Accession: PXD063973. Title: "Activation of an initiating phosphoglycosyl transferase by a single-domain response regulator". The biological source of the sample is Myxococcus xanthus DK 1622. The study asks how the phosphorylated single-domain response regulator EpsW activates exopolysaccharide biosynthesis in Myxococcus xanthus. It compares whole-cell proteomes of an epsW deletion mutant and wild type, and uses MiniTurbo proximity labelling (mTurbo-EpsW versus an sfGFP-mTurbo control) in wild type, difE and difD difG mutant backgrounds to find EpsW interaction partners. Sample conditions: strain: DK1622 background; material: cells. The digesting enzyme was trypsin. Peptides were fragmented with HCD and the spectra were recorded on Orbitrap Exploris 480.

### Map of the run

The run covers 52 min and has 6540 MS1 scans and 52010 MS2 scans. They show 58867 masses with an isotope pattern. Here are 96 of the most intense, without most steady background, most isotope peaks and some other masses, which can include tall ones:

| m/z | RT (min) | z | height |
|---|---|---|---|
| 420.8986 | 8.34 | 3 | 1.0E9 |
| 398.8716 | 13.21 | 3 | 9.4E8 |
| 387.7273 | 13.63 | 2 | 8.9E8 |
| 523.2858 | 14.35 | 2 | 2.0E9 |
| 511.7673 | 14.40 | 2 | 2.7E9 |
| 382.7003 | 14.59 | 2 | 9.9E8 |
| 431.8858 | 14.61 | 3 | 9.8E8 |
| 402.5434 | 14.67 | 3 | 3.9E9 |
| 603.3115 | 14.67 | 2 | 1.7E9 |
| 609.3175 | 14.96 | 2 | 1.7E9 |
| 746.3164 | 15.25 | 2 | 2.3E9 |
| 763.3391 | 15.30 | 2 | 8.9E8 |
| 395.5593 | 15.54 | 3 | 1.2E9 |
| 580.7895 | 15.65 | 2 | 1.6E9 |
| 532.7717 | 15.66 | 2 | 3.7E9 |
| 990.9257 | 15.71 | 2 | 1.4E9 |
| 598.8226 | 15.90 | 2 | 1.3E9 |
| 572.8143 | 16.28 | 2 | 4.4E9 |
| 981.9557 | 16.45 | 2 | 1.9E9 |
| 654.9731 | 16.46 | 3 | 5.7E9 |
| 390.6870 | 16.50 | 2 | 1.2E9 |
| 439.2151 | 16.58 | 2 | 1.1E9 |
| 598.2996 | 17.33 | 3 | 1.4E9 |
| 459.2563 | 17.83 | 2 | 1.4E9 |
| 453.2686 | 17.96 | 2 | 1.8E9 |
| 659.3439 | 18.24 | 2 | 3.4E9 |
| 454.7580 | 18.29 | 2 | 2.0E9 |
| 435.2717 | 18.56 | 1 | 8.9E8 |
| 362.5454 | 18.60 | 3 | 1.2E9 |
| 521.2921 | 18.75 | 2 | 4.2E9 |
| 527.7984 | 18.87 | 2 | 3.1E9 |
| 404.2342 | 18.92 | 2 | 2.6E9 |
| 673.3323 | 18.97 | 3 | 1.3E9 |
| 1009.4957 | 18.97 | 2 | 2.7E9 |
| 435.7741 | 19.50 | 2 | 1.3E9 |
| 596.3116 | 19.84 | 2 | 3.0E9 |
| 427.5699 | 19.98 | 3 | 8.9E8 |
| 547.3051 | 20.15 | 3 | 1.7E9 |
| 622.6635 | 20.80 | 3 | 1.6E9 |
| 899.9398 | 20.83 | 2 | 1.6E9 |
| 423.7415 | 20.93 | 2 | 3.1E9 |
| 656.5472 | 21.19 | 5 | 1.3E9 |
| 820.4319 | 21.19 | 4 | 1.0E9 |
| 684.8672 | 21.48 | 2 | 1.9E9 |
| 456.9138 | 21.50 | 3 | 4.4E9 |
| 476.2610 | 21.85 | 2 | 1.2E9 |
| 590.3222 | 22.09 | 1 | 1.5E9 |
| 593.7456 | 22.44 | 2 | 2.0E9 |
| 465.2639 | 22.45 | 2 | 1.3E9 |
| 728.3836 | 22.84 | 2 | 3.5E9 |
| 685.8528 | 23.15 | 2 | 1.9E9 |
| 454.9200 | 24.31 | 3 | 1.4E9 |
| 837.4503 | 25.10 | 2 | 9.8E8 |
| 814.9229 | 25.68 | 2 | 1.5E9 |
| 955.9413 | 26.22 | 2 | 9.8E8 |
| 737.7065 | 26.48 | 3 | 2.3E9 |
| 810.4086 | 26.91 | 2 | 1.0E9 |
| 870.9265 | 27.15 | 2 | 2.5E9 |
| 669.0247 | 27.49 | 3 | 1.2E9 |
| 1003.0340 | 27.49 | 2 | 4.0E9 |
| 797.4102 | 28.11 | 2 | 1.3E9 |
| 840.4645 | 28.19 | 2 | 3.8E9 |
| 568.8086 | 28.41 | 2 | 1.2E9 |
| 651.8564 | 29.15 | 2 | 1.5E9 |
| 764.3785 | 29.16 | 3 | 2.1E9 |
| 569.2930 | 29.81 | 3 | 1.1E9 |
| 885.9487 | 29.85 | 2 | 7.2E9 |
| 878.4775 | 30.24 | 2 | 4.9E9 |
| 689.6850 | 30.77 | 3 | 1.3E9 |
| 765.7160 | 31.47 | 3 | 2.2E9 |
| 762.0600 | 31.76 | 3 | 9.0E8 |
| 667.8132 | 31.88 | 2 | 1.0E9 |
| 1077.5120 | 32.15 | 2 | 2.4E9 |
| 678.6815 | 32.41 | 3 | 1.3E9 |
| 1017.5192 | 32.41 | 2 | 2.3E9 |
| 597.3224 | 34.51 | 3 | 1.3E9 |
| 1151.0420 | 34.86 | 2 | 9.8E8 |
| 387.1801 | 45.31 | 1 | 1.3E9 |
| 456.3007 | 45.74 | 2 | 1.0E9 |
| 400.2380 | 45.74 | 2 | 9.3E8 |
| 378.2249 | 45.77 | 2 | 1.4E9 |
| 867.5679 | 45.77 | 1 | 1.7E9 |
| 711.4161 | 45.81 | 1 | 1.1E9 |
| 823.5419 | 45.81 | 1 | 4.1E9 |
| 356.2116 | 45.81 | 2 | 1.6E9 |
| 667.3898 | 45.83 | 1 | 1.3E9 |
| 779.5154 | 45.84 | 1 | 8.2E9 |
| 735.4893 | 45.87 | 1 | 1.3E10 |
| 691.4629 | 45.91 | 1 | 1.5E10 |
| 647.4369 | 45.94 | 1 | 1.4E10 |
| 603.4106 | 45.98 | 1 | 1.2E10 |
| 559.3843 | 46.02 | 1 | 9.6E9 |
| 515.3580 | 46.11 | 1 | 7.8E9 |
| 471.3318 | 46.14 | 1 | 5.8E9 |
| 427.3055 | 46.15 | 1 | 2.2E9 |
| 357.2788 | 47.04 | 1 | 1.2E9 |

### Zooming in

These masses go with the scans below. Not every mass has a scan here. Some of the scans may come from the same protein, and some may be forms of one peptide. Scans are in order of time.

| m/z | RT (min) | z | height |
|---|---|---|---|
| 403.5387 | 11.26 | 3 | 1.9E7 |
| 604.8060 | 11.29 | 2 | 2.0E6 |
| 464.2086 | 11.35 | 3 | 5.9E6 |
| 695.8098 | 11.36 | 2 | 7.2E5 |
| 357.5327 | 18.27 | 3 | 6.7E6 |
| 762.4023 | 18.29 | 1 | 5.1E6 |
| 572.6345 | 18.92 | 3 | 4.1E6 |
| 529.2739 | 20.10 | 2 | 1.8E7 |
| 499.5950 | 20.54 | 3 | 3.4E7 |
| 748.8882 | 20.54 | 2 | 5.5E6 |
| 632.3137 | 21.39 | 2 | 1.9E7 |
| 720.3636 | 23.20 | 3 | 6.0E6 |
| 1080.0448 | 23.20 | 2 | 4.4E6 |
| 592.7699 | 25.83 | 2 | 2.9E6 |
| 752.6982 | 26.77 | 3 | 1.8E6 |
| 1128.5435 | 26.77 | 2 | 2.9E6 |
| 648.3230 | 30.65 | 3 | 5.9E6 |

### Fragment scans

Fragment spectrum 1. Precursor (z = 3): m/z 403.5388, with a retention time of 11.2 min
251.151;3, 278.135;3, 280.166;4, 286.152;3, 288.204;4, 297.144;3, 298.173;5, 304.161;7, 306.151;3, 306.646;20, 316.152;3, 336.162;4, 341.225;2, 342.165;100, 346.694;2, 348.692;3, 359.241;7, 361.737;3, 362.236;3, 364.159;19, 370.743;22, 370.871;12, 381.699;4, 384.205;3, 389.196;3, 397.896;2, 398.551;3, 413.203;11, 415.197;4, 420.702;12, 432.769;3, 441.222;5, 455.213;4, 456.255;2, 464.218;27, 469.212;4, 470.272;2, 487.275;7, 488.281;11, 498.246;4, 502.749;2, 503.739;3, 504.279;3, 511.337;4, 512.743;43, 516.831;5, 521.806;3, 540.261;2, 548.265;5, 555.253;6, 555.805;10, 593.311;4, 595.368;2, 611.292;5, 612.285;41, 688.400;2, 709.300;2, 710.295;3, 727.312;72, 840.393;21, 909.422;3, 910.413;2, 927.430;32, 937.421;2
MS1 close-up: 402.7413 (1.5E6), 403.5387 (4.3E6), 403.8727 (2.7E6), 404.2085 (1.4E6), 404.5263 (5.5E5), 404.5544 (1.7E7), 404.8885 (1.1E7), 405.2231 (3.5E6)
Fragment assignments: y5^2+ = 278.135, y2-H2O = 286.152, y2 = 304.161, y6^2+ = 306.646, int(SID) = 316.152, y10^3+ = 342.165, y7^2+ = 364.159, int(PSID) = 413.203, y8^2+ = 420.702, y3 = 441.222, y9-H2O^2+ = 455.213, y9^2+ = 464.218, y4 = 498.246, y10-H2O^2+ = 503.739, y10^2+ = 512.743, y11^2+ = 548.265, y6 = 612.285, y7-H2O = 709.300, y7 = 727.312, y8 = 840.393, y9-H2O = 909.422, y9 = 927.430
Best candidate: IAPSIDGGGHER (0.99)
Protein: Cysteine desulfurase IscS (iscS, Q1D2G6)

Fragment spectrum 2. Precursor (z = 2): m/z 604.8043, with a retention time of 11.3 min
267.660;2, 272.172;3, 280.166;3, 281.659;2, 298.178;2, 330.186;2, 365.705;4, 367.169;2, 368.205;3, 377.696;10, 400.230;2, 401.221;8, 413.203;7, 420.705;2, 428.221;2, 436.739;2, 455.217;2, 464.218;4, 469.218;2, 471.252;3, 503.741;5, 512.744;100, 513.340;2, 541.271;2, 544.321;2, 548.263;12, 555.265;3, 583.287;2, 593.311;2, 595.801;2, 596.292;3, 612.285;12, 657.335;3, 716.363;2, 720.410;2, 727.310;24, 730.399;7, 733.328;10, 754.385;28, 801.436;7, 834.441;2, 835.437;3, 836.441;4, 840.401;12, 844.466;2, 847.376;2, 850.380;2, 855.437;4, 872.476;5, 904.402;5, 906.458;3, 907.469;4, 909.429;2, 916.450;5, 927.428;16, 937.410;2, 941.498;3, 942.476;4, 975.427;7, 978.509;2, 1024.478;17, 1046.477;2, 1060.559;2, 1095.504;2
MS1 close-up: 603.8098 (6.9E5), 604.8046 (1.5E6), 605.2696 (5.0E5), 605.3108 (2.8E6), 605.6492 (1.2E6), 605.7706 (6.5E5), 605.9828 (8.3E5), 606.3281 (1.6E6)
The same neutral mass as scan 1, in a different charge state and at about the same time. Recurring here: that scan's y6, y7, y8, y8^2+, y9, y9^2+, y10^2+ and y11^2+.
Fragment assignments: int(PSI-H2O) = 280.166, int(PSI) = 298.178, int(PSID) = 413.203, y8^2+ = 420.705, y9-H2O^2+ = 455.217, y9^2+ = 464.218, y10-H2O^2+ = 503.741, y10^2+ = 512.744, y11^2+ = 548.263, y5 = 555.265, precursor-H2O^2+ = 595.801, precursor-NH3^2+ = 596.292, y6 = 612.285, y7 = 727.310, y8 = 840.401, y9-H2O = 909.429, y9 = 927.428, y10 = 1024.478, y11 = 1095.504
Best candidate: IAPSIDGGGHER (0.99)
Protein: Cysteine desulfurase IscS (iscS, Q1D2G6)
Probably mixed in: NPRPPPAAASTPQEQPR/3 at m/z 605.32, with y2 = 272.172, b3 = 368.205, y3 = 400.230, y5 = 657.335, b7 = 730.399, y6 = 754.385, b8 = 801.436, y7 = 855.437, b9 = 872.476, b11 = 1060.559

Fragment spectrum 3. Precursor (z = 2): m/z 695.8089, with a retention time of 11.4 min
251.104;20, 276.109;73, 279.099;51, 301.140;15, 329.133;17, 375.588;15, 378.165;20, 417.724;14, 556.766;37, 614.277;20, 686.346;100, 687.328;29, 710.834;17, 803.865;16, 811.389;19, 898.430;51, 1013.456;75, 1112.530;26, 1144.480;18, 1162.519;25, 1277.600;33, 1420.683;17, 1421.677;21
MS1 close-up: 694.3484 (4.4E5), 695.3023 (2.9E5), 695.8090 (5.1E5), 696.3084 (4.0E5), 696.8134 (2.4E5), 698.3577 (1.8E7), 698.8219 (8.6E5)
Fragment assignments: a2 = 251.104, b2 = 279.099, b3 = 378.165, y9^2+ = 556.766, y10^2+ = 614.277, y6 = 811.389, y7 = 898.430, y8 = 1013.456, y9 = 1112.530
Best candidate: YDVDSDETYRK (0.99)
Protein: Cysteine desulfurase IscS (iscS, Q1D2G6)

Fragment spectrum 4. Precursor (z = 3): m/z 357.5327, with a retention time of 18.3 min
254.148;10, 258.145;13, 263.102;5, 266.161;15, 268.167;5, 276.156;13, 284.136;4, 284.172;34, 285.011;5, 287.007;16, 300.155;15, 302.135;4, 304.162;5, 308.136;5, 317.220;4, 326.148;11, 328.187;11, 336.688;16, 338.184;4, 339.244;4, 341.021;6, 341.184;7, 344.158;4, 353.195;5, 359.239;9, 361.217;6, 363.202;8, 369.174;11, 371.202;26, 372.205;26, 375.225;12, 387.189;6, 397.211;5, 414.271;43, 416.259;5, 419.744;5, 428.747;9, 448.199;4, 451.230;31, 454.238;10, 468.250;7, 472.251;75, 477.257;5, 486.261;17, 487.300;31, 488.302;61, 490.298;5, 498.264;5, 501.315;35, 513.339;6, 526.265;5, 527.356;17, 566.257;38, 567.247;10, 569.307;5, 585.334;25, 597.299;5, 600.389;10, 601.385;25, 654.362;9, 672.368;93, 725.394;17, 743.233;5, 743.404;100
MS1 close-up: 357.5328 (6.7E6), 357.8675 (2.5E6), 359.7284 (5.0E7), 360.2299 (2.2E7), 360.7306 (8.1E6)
Fragment assignments: y2-H2O = 266.161, y2 = 284.172, int(DLA) = 300.155, int(TSH-H2O) = 308.136, int(TSH) = 326.148, b3 = 328.187, y6^2+ = 336.688, y3-H2O = 353.195, y7-H2O^2+ = 363.202, y3 = 371.202, y7^2+ = 372.205, int(DLAS) = 387.189, y8-H2O^2+ = 419.744, y8^2+ = 428.747, y4-H2O = 454.238, b5-H2O = 468.250, y4 = 472.251, y9-H2O^2+ = 477.257, b5 = 486.261, y5 = 585.334, y6-H2O = 654.362, y6 = 672.368, y7-H2O = 725.394, y7 = 743.404
Best candidate: VDLASITSHK (0.99)
Protein: Cysteine desulfurase IscS (iscS, Q1D2G6)

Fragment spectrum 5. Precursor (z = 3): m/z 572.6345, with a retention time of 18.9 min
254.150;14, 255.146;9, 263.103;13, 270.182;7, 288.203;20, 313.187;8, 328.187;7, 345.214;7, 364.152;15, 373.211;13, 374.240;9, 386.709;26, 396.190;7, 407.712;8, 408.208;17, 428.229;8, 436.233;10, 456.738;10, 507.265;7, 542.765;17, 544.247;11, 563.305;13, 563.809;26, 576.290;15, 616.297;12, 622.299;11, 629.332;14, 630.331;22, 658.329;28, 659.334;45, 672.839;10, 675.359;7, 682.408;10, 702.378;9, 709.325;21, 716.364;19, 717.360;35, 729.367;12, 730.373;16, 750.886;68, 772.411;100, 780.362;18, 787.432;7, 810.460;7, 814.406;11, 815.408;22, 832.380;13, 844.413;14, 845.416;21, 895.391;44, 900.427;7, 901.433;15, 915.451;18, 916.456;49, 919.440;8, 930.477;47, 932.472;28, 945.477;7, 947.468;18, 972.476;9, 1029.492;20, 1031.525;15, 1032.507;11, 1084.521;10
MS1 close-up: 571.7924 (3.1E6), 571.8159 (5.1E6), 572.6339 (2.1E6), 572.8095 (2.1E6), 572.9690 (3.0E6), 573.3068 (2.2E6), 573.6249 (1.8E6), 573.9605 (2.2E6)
Fragment assignments: b3-H2O = 255.146, y4 = 374.240, y10^2+ = 542.765, y11^2+ = 616.297, y12^2+ = 672.839, y14^2+ = 750.886, y8 = 787.432, y9 = 947.468, y10 = 1084.521
Best candidate: SKGVLFHC[Carbamidomethyl]DAVQGIGK (0.90)
Protein: Cysteine desulfurase IscS (iscS, Q1D2G6)

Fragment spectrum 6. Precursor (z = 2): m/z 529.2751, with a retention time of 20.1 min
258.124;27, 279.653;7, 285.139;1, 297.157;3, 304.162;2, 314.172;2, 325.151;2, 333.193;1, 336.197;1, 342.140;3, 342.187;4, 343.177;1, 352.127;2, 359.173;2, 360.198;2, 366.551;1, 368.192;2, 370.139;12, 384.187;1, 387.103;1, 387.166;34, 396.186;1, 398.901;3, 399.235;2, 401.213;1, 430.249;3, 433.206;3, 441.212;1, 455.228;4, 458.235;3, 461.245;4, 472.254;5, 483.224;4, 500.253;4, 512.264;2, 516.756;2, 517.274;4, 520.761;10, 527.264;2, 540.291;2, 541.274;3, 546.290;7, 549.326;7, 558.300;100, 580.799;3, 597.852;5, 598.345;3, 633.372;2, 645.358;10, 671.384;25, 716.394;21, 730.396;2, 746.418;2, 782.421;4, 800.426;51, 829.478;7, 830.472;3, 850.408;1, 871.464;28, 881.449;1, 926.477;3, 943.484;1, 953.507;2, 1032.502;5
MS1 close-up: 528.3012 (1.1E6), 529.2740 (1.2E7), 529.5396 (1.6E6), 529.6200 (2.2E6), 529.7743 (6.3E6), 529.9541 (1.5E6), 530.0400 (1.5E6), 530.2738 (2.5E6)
Fragment assignments: b2 = 258.124, y6^2+ = 279.653, int(AEL) = 314.172, y7^2+ = 336.197, y4-H2O = 342.187, a3 = 359.173, y4 = 360.198, int(PTGGA) = 384.187, b3 = 387.166, y5 = 461.245, a4 = 472.254, b4 = 500.253, precursor-NH3^2+ = 520.761, y6-H2O = 540.291, y6-NH3 = 541.274, y6 = 558.300, y7 = 671.384, y8-H2O = 782.421, y8 = 800.426, y9 = 871.464
Best candidate: WAELPTGGAR (0.99)
Protein: Cysteine desulfurase IscS (iscS, Q1D2G6)

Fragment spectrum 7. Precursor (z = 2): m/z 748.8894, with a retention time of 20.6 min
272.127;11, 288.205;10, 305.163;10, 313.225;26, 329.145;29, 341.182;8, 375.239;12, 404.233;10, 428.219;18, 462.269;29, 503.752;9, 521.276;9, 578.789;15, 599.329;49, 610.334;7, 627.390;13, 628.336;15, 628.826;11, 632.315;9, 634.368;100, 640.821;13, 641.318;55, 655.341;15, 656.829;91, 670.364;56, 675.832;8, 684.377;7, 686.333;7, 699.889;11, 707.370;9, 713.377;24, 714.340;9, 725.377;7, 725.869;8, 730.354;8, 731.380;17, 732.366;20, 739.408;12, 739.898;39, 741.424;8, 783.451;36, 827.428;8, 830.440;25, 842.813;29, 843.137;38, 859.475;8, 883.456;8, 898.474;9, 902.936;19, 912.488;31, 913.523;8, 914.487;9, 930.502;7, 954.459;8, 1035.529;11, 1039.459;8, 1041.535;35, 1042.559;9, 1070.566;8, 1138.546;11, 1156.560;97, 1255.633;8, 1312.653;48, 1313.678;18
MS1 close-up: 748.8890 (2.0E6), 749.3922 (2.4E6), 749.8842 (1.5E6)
Fragment assignments: int(GVD) = 272.127, y2 = 288.205, y3 = 375.239, y4 = 462.269, y9^2+ = 521.276, y10^2+ = 578.789, y5 = 599.329, y12^2+ = 656.829, y6 = 670.364, y13^2+ = 713.377, b7 = 714.340, precursor-H2O^2+ = 739.898, y7 = 783.451, b8 = 827.428, y8 = 912.488, b10 = 1035.529, y9 = 1041.535, y10-H2O = 1138.546, y10 = 1156.560, y11 = 1255.633, y12 = 1312.653
Best candidate: ALGVDEELAHSSIR (0.99)
Protein: Cysteine desulfurase IscS (iscS, Q1D2G6)

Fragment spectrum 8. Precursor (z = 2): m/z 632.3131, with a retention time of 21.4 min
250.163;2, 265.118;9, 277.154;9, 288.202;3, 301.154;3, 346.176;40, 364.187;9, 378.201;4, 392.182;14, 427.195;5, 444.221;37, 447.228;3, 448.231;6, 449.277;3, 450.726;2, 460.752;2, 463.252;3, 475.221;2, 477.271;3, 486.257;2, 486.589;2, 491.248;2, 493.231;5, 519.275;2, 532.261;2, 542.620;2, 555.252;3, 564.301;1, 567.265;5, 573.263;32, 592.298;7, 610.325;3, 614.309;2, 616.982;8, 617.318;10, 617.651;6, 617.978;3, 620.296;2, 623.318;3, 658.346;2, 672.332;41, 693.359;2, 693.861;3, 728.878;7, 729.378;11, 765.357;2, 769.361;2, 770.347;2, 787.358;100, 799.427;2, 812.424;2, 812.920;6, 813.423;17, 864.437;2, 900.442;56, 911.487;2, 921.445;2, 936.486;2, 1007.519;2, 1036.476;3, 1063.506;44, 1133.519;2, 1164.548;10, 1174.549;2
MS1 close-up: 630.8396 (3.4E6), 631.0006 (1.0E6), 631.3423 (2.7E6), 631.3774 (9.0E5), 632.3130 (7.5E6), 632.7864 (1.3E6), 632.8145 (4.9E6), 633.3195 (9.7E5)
Fragment assignments: int(TY) = 265.118, int(YL) = 277.154, b3-H2O = 346.176, b3 = 364.187, int(TYL) = 378.201, int(YLD) = 392.182, y4-NH3 = 427.195, y4 = 444.221, a4 = 449.277, y8^2+ = 450.726, b4 = 477.271, int(YLDV) = 491.248, int(TYLD) = 493.231, y9^2+ = 532.261, y5-H2O = 555.252, a5 = 564.301, y5 = 573.263, b5 = 592.298, y6 = 672.332, y7 = 787.358, y8 = 900.442, y9 = 1063.506, y10 = 1164.548
Best candidate: VTYLDVEPDGR (0.99)
Protein: Cysteine desulfurase IscS (iscS, Q1D2G6)

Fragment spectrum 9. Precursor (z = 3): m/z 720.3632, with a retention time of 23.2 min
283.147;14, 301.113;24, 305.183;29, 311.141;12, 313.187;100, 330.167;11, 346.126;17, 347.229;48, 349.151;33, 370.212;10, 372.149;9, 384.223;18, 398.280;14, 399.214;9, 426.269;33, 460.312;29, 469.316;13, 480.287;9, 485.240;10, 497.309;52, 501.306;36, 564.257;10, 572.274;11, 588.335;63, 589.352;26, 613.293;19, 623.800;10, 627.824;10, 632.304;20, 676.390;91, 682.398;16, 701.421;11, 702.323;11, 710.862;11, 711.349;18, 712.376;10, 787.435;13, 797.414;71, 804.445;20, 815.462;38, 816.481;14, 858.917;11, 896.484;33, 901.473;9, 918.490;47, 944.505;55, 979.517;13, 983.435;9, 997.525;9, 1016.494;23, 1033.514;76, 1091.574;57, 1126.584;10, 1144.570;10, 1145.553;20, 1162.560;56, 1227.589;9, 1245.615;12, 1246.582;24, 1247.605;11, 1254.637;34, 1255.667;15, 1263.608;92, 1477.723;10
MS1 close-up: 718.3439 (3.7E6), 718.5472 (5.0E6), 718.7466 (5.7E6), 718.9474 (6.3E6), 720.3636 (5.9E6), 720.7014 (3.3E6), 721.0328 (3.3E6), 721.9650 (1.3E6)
Fragment assignments: int(GQD) = 301.113, b3 = 313.187, int(VTE) = 330.167, int(TED) = 346.126, y3 = 347.229, int(QLAG) = 370.212, int(AGQD) = 372.149, int(AQLA) = 384.223, a4 = 398.280, b4 = 426.269, y4 = 460.312, a5 = 469.316, b5-NH3 = 480.287, b5 = 497.309, y5 = 589.352, y11-NH3^2+ = 623.800, y11^2+ = 632.304, y6 = 676.390, b7 = 682.398, b8 = 797.414, y7 = 804.445, b9 = 896.484, y8-NH3 = 901.473, y8 = 918.490, b10-H2O = 979.517, b10 = 997.525, y9-NH3 = 1016.494, y9 = 1033.514, b11 = 1126.584, y10 = 1162.560, y11-H2O = 1245.615, y11-NH3 = 1246.582, y11 = 1263.608, y13 = 1477.723
Best candidate: LAQLAGQDVTEDNQSELLSK (0.99)
Protein: Cysteine desulfurase IscS (iscS, Q1D2G6)

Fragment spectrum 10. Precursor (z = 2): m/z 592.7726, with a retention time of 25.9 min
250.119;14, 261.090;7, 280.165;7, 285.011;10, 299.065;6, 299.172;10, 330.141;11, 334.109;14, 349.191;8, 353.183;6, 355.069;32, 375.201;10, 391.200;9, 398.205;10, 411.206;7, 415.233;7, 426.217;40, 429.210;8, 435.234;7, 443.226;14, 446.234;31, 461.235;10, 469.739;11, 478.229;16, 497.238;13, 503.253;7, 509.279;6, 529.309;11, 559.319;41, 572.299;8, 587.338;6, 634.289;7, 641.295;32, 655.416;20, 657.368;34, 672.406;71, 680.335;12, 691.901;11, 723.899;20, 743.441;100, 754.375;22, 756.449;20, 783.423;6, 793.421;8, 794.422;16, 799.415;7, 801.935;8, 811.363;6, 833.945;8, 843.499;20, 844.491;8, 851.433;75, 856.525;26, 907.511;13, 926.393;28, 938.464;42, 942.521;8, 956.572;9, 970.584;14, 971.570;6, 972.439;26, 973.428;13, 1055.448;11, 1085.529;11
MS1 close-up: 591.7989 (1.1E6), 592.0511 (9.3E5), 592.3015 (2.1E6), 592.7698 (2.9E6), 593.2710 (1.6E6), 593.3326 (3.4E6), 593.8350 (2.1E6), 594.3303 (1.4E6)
Fragment assignments: b3 = 334.109, y3 = 349.191, y7^2+ = 426.217, y8^2+ = 469.739, y4 = 478.229, int(PLYE) = 503.253, int(PLYEM) = 634.289, y5 = 641.295, y6 = 754.375, y7 = 851.433, y8 = 938.464
Best candidate: DMSPLYEMAK (0.99)
Protein: Cysteine desulfurase IscS (iscS, Q1D2G6)
Probably mixed in: GSANLALLAEAR/2 at m/z 593.33, with b4 = 330.141, y3 = 375.201, b5 = 443.226, y4 = 446.234, y5 = 559.319, y6 = 672.406, y7 = 743.441, y8 = 856.525

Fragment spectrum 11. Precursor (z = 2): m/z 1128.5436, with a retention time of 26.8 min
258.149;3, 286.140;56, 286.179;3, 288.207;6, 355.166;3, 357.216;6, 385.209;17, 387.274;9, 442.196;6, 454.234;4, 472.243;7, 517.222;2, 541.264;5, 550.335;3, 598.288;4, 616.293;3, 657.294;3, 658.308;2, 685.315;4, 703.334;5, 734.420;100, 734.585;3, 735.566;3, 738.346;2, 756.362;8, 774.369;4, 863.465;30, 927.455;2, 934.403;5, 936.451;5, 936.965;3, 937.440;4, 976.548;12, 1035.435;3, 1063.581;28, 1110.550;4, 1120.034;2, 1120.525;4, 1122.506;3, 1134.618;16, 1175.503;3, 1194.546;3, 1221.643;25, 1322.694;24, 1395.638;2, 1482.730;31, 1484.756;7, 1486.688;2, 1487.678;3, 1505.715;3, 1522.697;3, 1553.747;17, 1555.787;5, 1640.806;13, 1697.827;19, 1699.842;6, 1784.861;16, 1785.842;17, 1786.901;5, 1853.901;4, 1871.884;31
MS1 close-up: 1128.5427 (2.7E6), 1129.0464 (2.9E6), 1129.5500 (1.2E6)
Fragment assignments: a3 = 258.149, b3 = 286.140, y2 = 288.207, a4 = 357.216, b4 = 385.209, y3 = 387.274, b5-H2O = 454.234, b5 = 472.243, b6-H2O = 541.264, y4 = 550.335, b7-H2O = 598.288, b7 = 616.293, b8-H2O = 685.315, b8 = 703.334, y6 = 734.420, b9-H2O = 756.362, b9 = 774.369, y7 = 863.465, y18-H2O^2+ = 927.455, b10 = 934.403, y18^2+ = 936.451, y8 = 976.548, b11 = 1035.435, y9 = 1063.581, precursor-NH3^2+ = 1120.034, y10 = 1134.618, b13-H2O = 1175.503, y11 = 1221.643, y12 = 1322.694, y13 = 1482.730, b16 = 1522.697, y14 = 1553.747, y15 = 1640.806, y16 = 1697.827, y17 = 1784.861, y18-H2O = 1853.901, y18 = 1871.884
Best candidate: DVAVSSGSAC[Carbamidomethyl]TSASLEPSYVLR (0.99)
Protein: Cysteine desulfurase IscS (iscS, Q1D2G6)

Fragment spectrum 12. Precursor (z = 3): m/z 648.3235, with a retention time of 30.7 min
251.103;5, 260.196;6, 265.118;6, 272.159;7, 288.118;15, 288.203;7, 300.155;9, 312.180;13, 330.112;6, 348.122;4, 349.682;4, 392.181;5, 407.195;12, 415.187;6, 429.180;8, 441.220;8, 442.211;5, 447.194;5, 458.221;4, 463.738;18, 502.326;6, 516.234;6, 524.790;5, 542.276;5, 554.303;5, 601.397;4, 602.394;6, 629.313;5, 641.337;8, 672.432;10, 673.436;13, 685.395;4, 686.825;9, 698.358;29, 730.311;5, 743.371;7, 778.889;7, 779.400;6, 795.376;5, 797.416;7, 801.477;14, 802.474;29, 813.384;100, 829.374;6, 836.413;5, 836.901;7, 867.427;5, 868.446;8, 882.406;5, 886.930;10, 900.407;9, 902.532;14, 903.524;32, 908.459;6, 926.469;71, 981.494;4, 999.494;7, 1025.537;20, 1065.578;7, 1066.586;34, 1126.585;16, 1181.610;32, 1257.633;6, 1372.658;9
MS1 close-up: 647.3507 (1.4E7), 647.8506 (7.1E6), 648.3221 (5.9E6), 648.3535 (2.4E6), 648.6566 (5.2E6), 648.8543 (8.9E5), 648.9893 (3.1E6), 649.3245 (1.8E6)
Fragment assignments: b3 = 272.159, int(TDA) = 288.118, int(DAL) = 300.155, y2 = 312.180, int(DMT-H2O) = 330.112, int(DMT) = 348.122, y6^2+ = 349.682, y7^2+ = 407.195, y3 = 441.220, b5 = 458.221, y8^2+ = 463.738, y4 = 554.303, y11^2+ = 629.313, y5 = 641.337, y12^2+ = 686.825, y6 = 698.358, y13^2+ = 743.371, y14^2+ = 778.889, y7-H2O = 795.376, y7 = 813.384, y16^2+ = 886.930, b9-H2O = 900.407, y8-H2O = 908.459, y8 = 926.469, y9 = 1025.537, y10 = 1126.585, y11 = 1257.633, y12 = 1372.658
Best candidate: GLTDALDMTVIN[Deamidated]GSLEHR (0.99)
Protein: Cysteine desulfurase IscS (iscS, Q1D2G6)

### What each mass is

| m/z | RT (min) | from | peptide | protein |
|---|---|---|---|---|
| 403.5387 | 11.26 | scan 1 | IAPSIDGGGHER | iscS |
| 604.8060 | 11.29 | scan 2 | IAPSIDGGGHER | iscS |
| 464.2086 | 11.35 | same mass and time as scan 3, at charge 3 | YDVDSDETYRK | iscS |
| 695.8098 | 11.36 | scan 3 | YDVDSDETYRK | iscS |
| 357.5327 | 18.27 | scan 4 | VDLASITSHK | iscS |
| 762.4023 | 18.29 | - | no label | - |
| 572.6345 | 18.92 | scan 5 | SKGVLFHC[Carbamidomethyl]DAVQGIGK | iscS |
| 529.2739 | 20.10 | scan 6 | WAELPTGGAR | iscS |
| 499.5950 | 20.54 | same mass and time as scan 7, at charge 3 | ALGVDEELAHSSIR | iscS |
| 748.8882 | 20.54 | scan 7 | ALGVDEELAHSSIR | iscS |
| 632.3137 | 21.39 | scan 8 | VTYLDVEPDGR | iscS |
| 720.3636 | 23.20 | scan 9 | LAQLAGQDVTEDNQSELLSK | iscS |
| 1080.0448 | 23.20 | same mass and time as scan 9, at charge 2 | LAQLAGQDVTEDNQSELLSK | iscS |
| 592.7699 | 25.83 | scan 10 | DMSPLYEMAK | iscS |
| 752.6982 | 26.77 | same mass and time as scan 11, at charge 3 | DVAVSSGSAC[Carbamidomethyl]TSASLEPSYVLR | iscS |
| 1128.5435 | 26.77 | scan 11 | DVAVSSGSAC[Carbamidomethyl]TSASLEPSYVLR | iscS |
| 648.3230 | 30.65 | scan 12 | GLTDALDMTVIN[Deamidated]GSLEHR | iscS |

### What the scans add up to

- Scans 1, 2, 3, 4, 5, 6, 7, 8, 9, 10, 11 and 12: 11 peptides of Cysteine desulfurase IscS (iscS, Q1D2G6). These scans cover residues 133-184, 225-240, 250-259, 279-290, 333-350, 373-408 and 436-445 of its 458 residues.